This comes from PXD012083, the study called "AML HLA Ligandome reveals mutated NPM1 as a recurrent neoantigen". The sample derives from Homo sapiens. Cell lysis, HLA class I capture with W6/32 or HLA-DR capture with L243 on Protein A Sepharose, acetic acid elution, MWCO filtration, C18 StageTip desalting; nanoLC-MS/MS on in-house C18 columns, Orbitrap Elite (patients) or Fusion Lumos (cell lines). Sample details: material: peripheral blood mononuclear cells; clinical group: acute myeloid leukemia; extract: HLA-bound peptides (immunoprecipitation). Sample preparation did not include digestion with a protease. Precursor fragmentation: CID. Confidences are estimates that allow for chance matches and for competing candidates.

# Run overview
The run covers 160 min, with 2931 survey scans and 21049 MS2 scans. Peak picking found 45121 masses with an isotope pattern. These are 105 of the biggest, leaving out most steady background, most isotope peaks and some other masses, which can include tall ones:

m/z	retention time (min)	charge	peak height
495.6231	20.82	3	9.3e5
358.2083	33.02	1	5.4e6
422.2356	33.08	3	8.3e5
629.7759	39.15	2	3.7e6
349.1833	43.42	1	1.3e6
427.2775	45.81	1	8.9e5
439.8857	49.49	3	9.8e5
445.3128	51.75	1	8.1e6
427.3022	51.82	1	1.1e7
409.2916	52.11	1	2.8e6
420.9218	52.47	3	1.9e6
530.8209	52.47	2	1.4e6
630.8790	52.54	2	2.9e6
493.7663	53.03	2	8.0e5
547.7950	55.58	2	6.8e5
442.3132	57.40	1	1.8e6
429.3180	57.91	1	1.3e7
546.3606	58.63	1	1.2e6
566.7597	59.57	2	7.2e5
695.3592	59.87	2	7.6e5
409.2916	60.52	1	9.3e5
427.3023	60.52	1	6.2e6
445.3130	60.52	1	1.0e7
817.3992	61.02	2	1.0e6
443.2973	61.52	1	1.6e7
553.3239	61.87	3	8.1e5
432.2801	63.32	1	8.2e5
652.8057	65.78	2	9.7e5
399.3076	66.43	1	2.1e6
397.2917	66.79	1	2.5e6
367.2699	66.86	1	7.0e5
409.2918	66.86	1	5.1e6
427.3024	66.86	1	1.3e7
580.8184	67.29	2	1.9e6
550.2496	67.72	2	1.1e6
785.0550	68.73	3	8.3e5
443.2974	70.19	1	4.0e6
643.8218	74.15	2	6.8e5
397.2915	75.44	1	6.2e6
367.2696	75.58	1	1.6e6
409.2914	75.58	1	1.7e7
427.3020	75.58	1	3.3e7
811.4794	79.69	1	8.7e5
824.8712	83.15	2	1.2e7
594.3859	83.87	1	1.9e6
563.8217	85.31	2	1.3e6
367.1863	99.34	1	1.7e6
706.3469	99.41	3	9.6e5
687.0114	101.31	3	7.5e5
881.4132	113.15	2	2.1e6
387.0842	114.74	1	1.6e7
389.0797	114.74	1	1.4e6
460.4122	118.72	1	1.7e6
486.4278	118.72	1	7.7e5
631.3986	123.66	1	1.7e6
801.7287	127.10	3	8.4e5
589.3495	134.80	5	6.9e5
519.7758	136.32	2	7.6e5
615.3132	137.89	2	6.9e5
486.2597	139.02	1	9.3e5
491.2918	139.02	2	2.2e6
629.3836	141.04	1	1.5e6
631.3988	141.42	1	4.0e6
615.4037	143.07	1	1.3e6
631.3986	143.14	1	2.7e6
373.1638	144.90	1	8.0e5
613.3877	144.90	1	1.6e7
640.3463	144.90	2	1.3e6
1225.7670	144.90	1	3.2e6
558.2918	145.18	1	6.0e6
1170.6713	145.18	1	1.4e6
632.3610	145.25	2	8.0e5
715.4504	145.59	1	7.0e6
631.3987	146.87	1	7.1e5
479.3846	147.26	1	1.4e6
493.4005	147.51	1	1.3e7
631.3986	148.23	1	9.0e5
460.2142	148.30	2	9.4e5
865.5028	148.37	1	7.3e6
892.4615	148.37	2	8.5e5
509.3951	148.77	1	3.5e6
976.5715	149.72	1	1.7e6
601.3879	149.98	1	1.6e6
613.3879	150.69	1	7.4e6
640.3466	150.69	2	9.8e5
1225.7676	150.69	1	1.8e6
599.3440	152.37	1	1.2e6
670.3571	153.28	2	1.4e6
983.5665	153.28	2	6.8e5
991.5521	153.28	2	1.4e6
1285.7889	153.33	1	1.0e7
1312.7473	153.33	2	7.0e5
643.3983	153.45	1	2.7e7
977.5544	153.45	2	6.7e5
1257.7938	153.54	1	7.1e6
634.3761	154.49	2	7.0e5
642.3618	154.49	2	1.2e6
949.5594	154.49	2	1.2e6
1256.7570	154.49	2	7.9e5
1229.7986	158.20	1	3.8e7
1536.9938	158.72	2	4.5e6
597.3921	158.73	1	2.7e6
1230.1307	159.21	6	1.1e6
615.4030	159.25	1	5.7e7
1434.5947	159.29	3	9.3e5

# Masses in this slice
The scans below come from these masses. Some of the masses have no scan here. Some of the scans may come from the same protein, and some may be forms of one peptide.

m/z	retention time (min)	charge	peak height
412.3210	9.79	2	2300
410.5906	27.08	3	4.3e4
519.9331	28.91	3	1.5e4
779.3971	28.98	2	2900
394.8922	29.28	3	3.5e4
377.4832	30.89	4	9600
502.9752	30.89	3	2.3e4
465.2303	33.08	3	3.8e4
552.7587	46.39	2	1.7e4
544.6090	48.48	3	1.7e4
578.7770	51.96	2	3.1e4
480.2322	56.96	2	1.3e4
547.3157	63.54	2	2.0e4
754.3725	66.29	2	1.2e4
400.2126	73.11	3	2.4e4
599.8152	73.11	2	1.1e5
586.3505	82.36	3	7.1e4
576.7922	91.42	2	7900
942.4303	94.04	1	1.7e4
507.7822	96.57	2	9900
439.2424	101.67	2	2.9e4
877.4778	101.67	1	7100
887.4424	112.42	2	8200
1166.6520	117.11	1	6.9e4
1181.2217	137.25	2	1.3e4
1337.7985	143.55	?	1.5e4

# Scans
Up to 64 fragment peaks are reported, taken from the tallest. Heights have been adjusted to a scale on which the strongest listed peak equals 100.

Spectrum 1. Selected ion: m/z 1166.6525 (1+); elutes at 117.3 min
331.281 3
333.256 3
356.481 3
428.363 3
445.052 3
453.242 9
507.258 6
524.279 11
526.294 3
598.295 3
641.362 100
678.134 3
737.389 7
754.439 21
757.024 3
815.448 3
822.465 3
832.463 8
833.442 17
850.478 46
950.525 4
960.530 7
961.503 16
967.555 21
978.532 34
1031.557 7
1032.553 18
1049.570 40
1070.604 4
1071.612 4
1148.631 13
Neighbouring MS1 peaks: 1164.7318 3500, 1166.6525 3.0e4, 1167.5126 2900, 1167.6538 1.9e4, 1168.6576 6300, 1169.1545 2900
Possible identities:
1) AQGGVLPNIQAV (99%)
From: Histone H2A type 2-B (H2AC21, Q8IUE6) (or a close relative)
Ions assigned:
641.362 y6
754.439 y7
967.555 y10
526.294 b6
737.389 b8
850.478 b9
978.532 b10
1049.570 b11
950.525 y10-NH3
832.463 b9-H2O
833.442 b9-NH3
960.530 b10-H2O
961.503 b10-NH3
1031.557 b11-H2O
1032.553 b11-NH3
1148.631 parent-H2O
453.242 int. PNIQ
524.279 int. PNIQA

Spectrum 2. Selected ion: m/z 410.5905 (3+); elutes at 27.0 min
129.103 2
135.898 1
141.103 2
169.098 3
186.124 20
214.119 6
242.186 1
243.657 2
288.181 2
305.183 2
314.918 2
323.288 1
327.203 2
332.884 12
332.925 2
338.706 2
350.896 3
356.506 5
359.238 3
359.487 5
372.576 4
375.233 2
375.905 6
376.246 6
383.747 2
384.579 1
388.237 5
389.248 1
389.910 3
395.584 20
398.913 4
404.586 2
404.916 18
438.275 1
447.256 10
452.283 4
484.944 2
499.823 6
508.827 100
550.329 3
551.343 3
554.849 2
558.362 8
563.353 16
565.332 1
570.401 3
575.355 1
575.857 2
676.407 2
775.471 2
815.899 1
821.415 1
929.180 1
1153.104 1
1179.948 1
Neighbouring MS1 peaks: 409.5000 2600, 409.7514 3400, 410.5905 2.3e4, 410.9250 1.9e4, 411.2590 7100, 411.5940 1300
Possible identities:
1) NVLKVTKAAGTK (99%)
From: Small ribosomal subunit protein uS17 (RPS11, P62280)
Ions assigned:
305.183 y3
447.256 y5
575.355 y6
288.181 y6++
676.407 y7
338.706 y7++
775.471 y8
388.237 y8++
452.283 y9++
508.827 y10++
558.362 y11++
372.576 y11+++
214.119 b2
327.203 b3
129.103 y1-H2O
499.823 y10-H2O++
438.275 b4-NH3
383.747 b7-NH3++
186.124 a2
404.586 parent-H2O+++
404.916 parent-NH3+++
242.186 int. LK

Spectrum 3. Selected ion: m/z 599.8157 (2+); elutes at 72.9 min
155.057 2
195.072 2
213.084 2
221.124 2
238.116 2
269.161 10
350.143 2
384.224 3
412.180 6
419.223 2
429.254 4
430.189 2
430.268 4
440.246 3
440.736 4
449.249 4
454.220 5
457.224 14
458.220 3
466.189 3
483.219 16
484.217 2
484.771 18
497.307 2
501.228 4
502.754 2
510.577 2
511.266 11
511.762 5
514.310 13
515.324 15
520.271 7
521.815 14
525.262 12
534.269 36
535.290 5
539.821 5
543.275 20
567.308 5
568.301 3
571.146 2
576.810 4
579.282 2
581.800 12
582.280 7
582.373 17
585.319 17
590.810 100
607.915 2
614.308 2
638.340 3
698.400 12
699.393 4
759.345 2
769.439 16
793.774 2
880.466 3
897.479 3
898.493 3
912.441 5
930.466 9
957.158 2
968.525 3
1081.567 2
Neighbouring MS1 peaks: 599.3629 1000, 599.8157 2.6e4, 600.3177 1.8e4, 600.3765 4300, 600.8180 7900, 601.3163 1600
Possible identities:
1) ETAQAIKGMHI (99%)
From: Large ribosomal subunit protein uL22 (RPL17, P18621)
Ions assigned:
269.161 y2
457.224 y4
585.319 y5
698.400 y6
769.439 y7
449.249 y8++
968.525 y9
484.771 y9++
535.290 y10++
430.189 b4
501.228 b5
614.308 b6
930.466 b9
534.269 b10++
568.301 y5-NH3
880.466 y8-NH3
440.736 y8-NH3++
213.084 b2-H2O
412.180 b4-H2O
483.219 b5-H2O
525.262 b10-H2O++
590.810 parent-H2O++
384.224 int. AQAI
454.220 int. KGMH

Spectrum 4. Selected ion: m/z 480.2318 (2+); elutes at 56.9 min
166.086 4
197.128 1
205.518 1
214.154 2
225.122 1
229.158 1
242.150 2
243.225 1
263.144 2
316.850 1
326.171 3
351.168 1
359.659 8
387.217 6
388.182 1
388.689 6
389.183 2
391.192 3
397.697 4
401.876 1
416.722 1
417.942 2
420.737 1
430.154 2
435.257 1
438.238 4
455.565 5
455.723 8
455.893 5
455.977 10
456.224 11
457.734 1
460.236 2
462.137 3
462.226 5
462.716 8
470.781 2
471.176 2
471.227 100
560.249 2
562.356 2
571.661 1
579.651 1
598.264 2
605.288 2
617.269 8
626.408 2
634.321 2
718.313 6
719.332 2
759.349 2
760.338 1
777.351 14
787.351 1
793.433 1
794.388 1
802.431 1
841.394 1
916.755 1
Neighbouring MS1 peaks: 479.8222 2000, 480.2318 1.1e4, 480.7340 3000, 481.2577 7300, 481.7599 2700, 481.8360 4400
Possible identities:
1) QLTGGHEAF (90%)
From: Fermitin family homolog 3 (FERMT3, Q86UX7)
Ions assigned:
166.086 y1
560.249 y5
617.269 y6
718.313 y7
359.659 y7++
242.150 b2
794.388 b8
397.697 b8++
225.122 b2-NH3
326.171 b3-NH3
777.351 b8-NH3
388.689 b8-H2O++
389.183 b8-NH3++
214.154 a2
471.227 parent-H2O++

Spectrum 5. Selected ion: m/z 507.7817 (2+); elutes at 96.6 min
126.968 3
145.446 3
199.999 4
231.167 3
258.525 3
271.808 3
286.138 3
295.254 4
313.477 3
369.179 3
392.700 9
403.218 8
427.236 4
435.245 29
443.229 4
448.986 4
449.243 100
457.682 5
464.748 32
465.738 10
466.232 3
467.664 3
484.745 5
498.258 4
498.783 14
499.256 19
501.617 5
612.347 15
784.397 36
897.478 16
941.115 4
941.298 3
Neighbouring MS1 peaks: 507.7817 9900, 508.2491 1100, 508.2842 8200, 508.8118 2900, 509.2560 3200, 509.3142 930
Possible identities:
1) RDVQIGDIV (95%)
From: Small ribosomal subunit protein uS17 (RPS11, P62280)
Ions assigned:
231.167 y2
403.218 y4
499.256 b4
612.347 b5
784.397 b7
392.700 b7++
897.478 b8
449.243 b8++
498.783 parent-H2O++
286.138 int. IGD

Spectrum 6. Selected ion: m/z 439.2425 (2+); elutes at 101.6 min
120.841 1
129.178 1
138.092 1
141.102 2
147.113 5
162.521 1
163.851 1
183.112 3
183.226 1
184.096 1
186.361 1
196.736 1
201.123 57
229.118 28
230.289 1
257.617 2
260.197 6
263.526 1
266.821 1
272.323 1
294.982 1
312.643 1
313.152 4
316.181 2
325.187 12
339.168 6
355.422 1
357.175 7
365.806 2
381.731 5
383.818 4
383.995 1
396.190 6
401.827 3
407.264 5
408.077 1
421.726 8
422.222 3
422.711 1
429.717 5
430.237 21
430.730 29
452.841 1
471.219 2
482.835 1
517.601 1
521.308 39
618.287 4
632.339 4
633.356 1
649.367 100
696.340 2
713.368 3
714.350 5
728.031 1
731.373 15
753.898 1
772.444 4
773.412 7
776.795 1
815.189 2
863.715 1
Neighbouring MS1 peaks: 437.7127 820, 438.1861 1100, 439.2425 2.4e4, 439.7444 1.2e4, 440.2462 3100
Possible identities:
1) DLQNFLK (90%)
Ions assigned:
147.113 y1
260.197 y2
407.264 y3
521.308 y4
649.367 y5
325.187 y5++
381.731 y6++
229.118 b2
357.175 b3
471.219 b4
618.287 b5
731.373 b6
632.339 y5-NH3
339.168 b3-H2O
713.368 b6-H2O
714.350 b6-NH3
201.123 a2
430.237 parent-H2O++
430.730 parent-NH3++

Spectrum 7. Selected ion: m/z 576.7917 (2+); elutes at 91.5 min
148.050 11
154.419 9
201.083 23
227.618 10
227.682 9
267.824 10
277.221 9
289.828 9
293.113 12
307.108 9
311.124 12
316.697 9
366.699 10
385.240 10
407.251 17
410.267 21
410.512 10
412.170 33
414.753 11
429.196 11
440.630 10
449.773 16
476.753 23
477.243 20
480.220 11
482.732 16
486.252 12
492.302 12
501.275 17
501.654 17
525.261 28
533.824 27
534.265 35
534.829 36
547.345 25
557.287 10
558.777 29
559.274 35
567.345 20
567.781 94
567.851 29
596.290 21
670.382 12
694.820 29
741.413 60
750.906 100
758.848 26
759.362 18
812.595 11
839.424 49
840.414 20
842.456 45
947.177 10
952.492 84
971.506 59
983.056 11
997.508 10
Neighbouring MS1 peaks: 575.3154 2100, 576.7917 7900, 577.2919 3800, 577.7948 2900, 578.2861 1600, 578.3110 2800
Possible identities:
1) AEIDKLATEY (99%)
From: Inhibitor of growth protein 4 (ING4, Q9UNL4)
Ions assigned:
311.124 y2
412.170 y3
596.290 y5
839.424 y7
952.492 y8
476.753 y8++
201.083 b2
429.196 b4
557.287 b5
670.382 b6
741.413 b7
842.456 b8
971.506 b9
486.252 b9++
293.113 y2-H2O
477.243 b9-H2O++
567.781 parent-H2O++

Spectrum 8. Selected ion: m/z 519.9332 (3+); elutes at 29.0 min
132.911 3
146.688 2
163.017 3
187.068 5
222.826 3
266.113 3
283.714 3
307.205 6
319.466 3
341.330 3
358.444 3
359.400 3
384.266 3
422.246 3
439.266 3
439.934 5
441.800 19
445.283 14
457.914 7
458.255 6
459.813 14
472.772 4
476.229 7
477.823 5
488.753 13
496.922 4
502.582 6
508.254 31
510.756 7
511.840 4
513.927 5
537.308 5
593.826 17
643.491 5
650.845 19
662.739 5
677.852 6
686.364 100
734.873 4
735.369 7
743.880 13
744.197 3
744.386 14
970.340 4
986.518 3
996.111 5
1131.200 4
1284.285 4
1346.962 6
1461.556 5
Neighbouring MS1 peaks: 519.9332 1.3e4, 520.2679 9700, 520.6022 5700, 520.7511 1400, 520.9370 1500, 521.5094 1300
Possible identities:
1) ADANNQTTEPQLKK (99%)
From: Neutrophil cytosol factor 2 (NCF2, P19878)
Ions assigned:
307.205 y5++
422.246 y7++
472.772 y8++
593.826 y10++
650.845 y11++
686.364 y12++
457.914 y12+++
743.880 y13++
187.068 b2
677.852 y12-NH3++
734.873 y13-H2O++
735.369 y13-NH3++
513.927 parent-H2O+++
744.386 y13++ 13C

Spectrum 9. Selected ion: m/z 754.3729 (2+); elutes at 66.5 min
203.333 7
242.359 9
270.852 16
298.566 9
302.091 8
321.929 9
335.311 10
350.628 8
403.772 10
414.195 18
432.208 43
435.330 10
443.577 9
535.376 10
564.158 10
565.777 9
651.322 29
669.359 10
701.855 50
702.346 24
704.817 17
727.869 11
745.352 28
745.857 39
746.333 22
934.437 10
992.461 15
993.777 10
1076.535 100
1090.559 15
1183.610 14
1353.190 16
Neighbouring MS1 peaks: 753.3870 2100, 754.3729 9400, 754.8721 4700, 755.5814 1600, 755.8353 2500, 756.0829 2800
Possible identities: unknown

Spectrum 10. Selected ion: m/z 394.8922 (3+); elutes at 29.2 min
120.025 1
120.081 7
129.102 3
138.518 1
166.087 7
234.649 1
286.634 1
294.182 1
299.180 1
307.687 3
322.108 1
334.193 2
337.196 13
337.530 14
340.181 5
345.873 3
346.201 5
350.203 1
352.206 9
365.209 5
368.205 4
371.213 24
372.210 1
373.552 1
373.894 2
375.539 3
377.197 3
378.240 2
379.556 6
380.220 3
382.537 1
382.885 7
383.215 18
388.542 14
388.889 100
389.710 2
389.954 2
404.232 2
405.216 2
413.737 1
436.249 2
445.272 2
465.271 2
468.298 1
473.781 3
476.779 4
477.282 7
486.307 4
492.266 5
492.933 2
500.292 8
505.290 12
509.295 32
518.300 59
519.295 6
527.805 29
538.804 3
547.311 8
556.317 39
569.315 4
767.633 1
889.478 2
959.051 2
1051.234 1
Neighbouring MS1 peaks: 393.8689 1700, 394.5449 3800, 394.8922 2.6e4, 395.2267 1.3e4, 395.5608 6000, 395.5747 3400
Possible identities:
1) AGTKKQFQKF (99%)
From: Small ribosomal subunit protein uS17 (RPS11, P62280)
Ions assigned:
166.087 y1
294.182 y2
569.315 y4
477.282 y7++
527.805 y8++
352.206 y8+++
556.317 y9++
371.213 y9+++
486.307 b5
307.687 b6++
889.478 b8
509.295 b9++
404.232 y3-H2O
405.216 y3-NH3
519.295 y8-NH3++
547.311 y9-H2O++
468.298 b5-H2O
234.649 b5-H2O++
372.210 b7-H2O++
436.249 b8-H2O++
500.292 b9-H2O++
388.889 parent-H2O+++
120.081 immonium F

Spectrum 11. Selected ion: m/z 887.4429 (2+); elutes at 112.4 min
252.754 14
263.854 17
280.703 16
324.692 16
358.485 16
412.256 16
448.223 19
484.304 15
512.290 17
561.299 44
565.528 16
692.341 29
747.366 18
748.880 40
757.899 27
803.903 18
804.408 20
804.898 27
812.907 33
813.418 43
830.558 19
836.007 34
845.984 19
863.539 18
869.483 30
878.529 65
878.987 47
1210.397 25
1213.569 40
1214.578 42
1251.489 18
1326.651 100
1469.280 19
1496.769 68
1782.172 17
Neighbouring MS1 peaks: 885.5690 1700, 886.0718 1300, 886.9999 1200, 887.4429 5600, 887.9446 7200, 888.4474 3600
Possible identities:
1) SDNQLQEGKNVIGLQM (80%)
2) something else (20%)
Ions assigned:
448.223 y4
561.299 y5
1213.569 b11
1326.651 b12
692.341 b13++
1496.769 b14
748.880 b14++
812.907 b15++
803.903 b15-H2O++
804.408 b15-NH3++
1214.578 b11 13C

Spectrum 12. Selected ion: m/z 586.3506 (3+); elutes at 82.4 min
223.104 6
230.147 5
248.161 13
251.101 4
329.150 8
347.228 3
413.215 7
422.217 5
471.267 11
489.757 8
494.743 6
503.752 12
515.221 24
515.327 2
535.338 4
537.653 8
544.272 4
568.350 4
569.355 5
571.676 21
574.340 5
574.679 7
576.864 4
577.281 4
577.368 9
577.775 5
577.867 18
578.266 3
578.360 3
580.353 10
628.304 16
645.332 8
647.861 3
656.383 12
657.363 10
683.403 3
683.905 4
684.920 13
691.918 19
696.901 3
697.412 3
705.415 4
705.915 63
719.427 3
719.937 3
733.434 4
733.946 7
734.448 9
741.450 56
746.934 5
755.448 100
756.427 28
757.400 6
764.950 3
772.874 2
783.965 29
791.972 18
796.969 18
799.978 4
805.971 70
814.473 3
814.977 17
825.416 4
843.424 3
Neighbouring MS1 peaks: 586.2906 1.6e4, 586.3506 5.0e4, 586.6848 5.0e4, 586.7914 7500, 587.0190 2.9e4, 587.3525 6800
Possible identities:
1) TGNVSIRGRILSGVVTK (90%)
From: Small ribosomal subunit protein uS17 (RPS11, P62280)
Ions assigned:
248.161 y2
347.228 y3
515.327 y10++
799.978 y15++
471.267 b9++
656.383 b13++
705.915 b14++
755.448 b15++
805.971 b16++
230.147 y2-H2O
684.920 y13-NH3++
734.448 y14-NH3++
647.861 b13-NH3++
696.901 b14-H2O++
697.412 b14-NH3++
746.934 b15-NH3++
796.969 b16-H2O++
580.353 parent-H2O+++

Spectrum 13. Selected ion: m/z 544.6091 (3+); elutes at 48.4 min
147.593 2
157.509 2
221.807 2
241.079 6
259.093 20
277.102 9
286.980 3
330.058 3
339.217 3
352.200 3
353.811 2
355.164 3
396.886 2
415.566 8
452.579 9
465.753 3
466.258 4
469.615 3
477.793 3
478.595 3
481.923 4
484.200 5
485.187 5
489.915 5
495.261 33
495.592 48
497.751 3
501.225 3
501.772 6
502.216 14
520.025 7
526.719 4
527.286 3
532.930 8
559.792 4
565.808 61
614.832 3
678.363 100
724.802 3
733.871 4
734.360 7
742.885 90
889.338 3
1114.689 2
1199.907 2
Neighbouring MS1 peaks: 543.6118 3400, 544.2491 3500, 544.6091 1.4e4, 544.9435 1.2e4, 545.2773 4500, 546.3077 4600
Possible identities:
1) ELRIHPQQQPQEE (90%)
From: Neutrophil cytosol factor 2 (NCF2, P19878)
Ions assigned:
277.102 y2
502.216 y4
501.772 b8++
565.808 b9++
678.363 b11++
742.885 b12++
259.093 y2-H2O
484.200 y4-H2O
485.187 y4-NH3
733.871 b12-H2O++
355.164 int. PQE

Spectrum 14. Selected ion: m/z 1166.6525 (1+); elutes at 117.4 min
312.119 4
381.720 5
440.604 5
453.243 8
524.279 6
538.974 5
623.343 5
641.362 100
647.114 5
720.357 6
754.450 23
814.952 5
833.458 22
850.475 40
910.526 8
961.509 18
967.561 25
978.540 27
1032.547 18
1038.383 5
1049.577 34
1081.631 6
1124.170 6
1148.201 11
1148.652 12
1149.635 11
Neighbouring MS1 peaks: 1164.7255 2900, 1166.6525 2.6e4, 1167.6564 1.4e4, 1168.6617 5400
The same precursor as scan 1 and at about the same time. The peaks in common include that scan's b9, b10, b11, y6, y7 and y10.
Possible identities:
1) AQGGVLPNIQAV (99%)
From: Histone H2A type 2-B (H2AC21, Q8IUE6) (or a close relative)
Ions assigned:
641.362 y6
754.450 y7
910.526 y9
967.561 y10
623.343 b7
850.475 b9
978.540 b10
1049.577 b11
720.357 b8-NH3
833.458 b9-NH3
961.509 b10-NH3
1032.547 b11-NH3
1148.652 parent-H2O
1149.635 parent-NH3
453.243 int. PNIQ

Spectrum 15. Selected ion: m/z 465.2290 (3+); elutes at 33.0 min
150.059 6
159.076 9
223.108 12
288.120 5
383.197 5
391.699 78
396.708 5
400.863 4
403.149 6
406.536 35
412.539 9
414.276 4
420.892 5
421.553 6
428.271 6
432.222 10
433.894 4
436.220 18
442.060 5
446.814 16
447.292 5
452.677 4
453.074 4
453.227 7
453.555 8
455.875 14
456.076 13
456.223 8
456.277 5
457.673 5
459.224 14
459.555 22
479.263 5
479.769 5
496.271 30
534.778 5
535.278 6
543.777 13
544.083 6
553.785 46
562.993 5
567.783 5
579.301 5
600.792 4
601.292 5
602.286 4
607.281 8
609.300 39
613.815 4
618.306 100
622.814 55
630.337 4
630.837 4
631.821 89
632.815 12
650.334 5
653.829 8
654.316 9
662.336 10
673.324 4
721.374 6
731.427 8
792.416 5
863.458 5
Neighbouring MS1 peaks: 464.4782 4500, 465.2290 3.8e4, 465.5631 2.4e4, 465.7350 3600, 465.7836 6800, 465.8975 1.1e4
Possible identities:
1) SAEDKAAAERSKM (99%)
From: Guanine nucleotide-binding protein G(i) subunit alpha-2 (GNAI2, P04899)
Ions assigned:
150.059 y1
650.334 y5
721.374 y6
792.416 y7
396.708 y7++
863.458 y8
432.222 y8++
496.271 y9++
553.785 y10++
618.306 y11++
412.539 y11+++
653.829 y12++
436.220 y12+++
159.076 b2
288.120 b3
403.149 b4
602.286 b6
673.324 b7
622.814 b12++
609.300 y11-H2O++
613.815 b12-H2O++
459.224 parent-H2O+++
459.555 parent-NH3+++

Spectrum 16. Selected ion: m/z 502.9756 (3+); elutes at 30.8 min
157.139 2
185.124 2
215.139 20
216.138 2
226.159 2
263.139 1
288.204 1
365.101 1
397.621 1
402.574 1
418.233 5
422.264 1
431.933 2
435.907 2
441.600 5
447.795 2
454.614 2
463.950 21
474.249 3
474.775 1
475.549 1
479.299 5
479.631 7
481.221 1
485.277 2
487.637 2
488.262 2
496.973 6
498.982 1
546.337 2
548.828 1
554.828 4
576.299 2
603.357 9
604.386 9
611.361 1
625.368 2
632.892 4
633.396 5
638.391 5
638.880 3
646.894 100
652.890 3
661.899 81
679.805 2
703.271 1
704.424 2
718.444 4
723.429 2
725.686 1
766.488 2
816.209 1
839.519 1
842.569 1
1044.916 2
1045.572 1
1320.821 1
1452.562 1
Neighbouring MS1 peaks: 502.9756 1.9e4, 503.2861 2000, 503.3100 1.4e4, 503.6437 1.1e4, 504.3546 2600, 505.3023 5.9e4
Possible identities:
1) ALDANKKKRAPVPV (99%)
From: Interleukin enhancer-binding factor 3 (ILF3, Q12906)
Ions assigned:
215.139 y2
638.391 y6
766.488 y7
447.795 y8++
604.386 y11++
661.899 y12++
441.600 y12+++
718.444 y13++
479.299 y13+++
548.828 b10++
646.894 b12++
652.890 y12-H2O++
723.429 b7-H2O
496.973 parent-H2O+++
479.631 y13+++ 13C

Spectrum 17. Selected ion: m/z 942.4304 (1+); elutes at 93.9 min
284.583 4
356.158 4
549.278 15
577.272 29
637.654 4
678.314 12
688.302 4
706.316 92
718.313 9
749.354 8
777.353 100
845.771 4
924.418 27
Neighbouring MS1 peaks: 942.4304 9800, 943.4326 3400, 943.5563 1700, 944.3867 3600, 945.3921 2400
Possible identities:
1) (pyro)-QLTGGHEAF (98%)
From: Fermitin family homolog 3 (FERMT3, Q86UX7)
Ions assigned:
718.313 y7
577.272 b6
706.316 b7
777.353 b8
688.302 b7-H2O
549.278 a6
749.354 a8
924.418 parent-H2O

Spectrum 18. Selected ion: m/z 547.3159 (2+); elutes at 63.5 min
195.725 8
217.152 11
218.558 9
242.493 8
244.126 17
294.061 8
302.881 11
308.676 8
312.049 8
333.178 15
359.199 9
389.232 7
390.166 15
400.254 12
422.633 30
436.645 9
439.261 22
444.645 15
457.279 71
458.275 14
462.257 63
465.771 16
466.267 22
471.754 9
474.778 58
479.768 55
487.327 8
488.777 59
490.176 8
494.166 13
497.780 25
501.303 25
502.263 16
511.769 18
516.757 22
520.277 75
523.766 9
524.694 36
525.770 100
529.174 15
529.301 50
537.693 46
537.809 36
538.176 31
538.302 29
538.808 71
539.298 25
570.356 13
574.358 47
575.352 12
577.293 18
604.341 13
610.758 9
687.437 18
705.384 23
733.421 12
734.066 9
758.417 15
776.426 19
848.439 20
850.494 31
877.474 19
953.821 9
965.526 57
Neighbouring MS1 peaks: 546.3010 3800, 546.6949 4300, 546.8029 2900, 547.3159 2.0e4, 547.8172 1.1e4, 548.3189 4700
Possible identities:
1) KDYLGKATVV (99%)
From: Neutrophil cytosol factor 2 (NCF2, P19878)
Ions assigned:
217.152 y2
389.232 y4
574.358 y6
687.437 y7
850.494 y8
965.526 y9
244.126 b2
520.277 b4
577.293 b5
705.384 b6
776.426 b7
877.474 b8
488.777 b9++
390.166 b3-NH3
502.263 b4-H2O
758.417 b7-H2O
479.768 b9-H2O++
538.302 parent-H2O++
538.808 parent-NH3++
400.254 int. KATV

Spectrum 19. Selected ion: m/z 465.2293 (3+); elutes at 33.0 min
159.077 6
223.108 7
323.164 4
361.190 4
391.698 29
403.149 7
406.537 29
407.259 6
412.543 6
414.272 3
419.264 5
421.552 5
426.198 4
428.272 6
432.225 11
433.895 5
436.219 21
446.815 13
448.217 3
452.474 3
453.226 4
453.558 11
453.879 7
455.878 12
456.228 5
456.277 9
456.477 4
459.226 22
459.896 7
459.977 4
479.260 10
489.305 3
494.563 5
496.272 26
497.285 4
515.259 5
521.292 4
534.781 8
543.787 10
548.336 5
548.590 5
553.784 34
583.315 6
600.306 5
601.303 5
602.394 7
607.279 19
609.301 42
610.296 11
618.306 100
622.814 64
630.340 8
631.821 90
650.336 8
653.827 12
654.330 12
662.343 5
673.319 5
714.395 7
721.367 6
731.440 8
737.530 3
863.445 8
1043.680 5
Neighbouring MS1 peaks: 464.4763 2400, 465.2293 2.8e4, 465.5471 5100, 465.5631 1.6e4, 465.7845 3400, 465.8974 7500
Same precursor as scan 15 and at about the same time. Shared peaks include that scan's y8, y8++, y9++, y10++, y11++, y11+++, y12++ and y12+++.
Possible identities:
1) SAEDKAAAERSKM (99%)
From: Guanine nucleotide-binding protein G(i) subunit alpha-2 (GNAI2, P04899)
Ions assigned:
521.292 y4
650.336 y5
721.367 y6
361.190 y6++
863.445 y8
432.225 y8++
496.272 y9++
553.784 y10++
618.306 y11++
412.543 y11+++
653.827 y12++
436.219 y12+++
159.077 b2
403.149 b4
673.319 b7
515.259 b10++
622.814 b12++
609.301 y11-H2O++
459.226 parent-H2O+++
654.330 y12++ 13C

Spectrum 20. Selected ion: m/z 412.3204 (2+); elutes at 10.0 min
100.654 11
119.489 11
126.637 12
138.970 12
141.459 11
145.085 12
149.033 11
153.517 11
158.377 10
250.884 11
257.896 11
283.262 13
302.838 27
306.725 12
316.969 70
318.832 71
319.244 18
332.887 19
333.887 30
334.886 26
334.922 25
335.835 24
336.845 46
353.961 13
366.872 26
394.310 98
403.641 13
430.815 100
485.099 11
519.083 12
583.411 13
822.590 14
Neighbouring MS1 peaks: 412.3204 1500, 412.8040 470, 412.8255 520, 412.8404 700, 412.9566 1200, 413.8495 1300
Possible identities: unknown

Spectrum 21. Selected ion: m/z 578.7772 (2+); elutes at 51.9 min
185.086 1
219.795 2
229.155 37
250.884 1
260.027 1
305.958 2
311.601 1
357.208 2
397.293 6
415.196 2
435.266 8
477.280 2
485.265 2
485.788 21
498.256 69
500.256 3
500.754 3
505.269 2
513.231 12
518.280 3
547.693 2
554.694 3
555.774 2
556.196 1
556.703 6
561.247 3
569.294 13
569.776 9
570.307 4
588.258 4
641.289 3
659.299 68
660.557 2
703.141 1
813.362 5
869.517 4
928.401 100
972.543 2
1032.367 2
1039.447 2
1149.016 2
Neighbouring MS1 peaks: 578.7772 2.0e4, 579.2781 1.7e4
Possible identities:
1) KSQDEAPGDPI (99%)
From: Fermitin family homolog 3 (FERMT3, Q86UX7)
Ions assigned:
229.155 y2
498.256 y5
569.294 y6
588.258 b5
659.299 b6
928.401 b9
513.231 b10++
641.289 b6-H2O
569.776 parent-H2O++

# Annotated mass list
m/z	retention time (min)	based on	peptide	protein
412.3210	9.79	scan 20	no label	-
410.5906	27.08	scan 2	NVLKVTKAAGTK	RPS11
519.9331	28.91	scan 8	ADANNQTTEPQLKK	NCF2
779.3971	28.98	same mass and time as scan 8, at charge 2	ADANNQTTEPQLKK	NCF2
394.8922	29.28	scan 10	AGTKKQFQKF	RPS11
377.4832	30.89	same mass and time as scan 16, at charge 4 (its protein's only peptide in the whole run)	ALDANKKKRAPVPV	ILF3 (rests on one peptide)
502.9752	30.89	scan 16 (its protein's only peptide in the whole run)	ALDANKKKRAPVPV	ILF3 (rests on one peptide)
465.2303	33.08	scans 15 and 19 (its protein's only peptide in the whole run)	SAEDKAAAERSKM	GNAI2 (rests on one peptide)
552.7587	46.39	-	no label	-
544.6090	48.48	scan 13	ELRIHPQQQPQEE	NCF2
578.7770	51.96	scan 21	KSQDEAPGDPI	FERMT3
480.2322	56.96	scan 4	QLTGGHEAF	FERMT3
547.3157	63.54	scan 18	KDYLGKATVV	NCF2
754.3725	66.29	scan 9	no label	-
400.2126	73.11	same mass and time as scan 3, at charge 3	ETAQAIKGMHI	RPL17
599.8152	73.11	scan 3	ETAQAIKGMHI	RPL17
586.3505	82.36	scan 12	TGNVSIRGRILSGVVTK	RPS11
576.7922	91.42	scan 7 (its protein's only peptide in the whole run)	AEIDKLATEY	ING4 (rests on one peptide)
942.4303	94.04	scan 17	(pyro)-QLTGGHEAF	FERMT3
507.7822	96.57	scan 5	RDVQIGDIV	RPS11
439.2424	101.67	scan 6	DLQNFLK	-
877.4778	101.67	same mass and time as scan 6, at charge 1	DLQNFLK	-
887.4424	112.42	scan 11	SDNQLQEGKNVIGLQM (uncertain)	-
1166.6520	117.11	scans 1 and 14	AQGGVLPNIQAV	H2AC21 (or a close relative)
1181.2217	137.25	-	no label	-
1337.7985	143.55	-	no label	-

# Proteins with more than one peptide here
- Scans 2, 5, 10 and 12: 4 peptides of Small ribosomal subunit protein uS17 (RPS11, P62280). These scans cover residues 63-79, 118-126 and 141-158 of its 158 residues.
- Scans 4, 17 and 21: 2 peptides of Fermitin family homolog 3 (FERMT3, Q86UX7). These scans cover residues 389-399 and 659-667 of its 667 residues.
- Scans 8, 13 and 18: 3 peptides of Neutrophil cytosol factor 2 (NCF2, P19878). These scans cover residues 196-205, 298-310 and 445-458 of its 526 residues.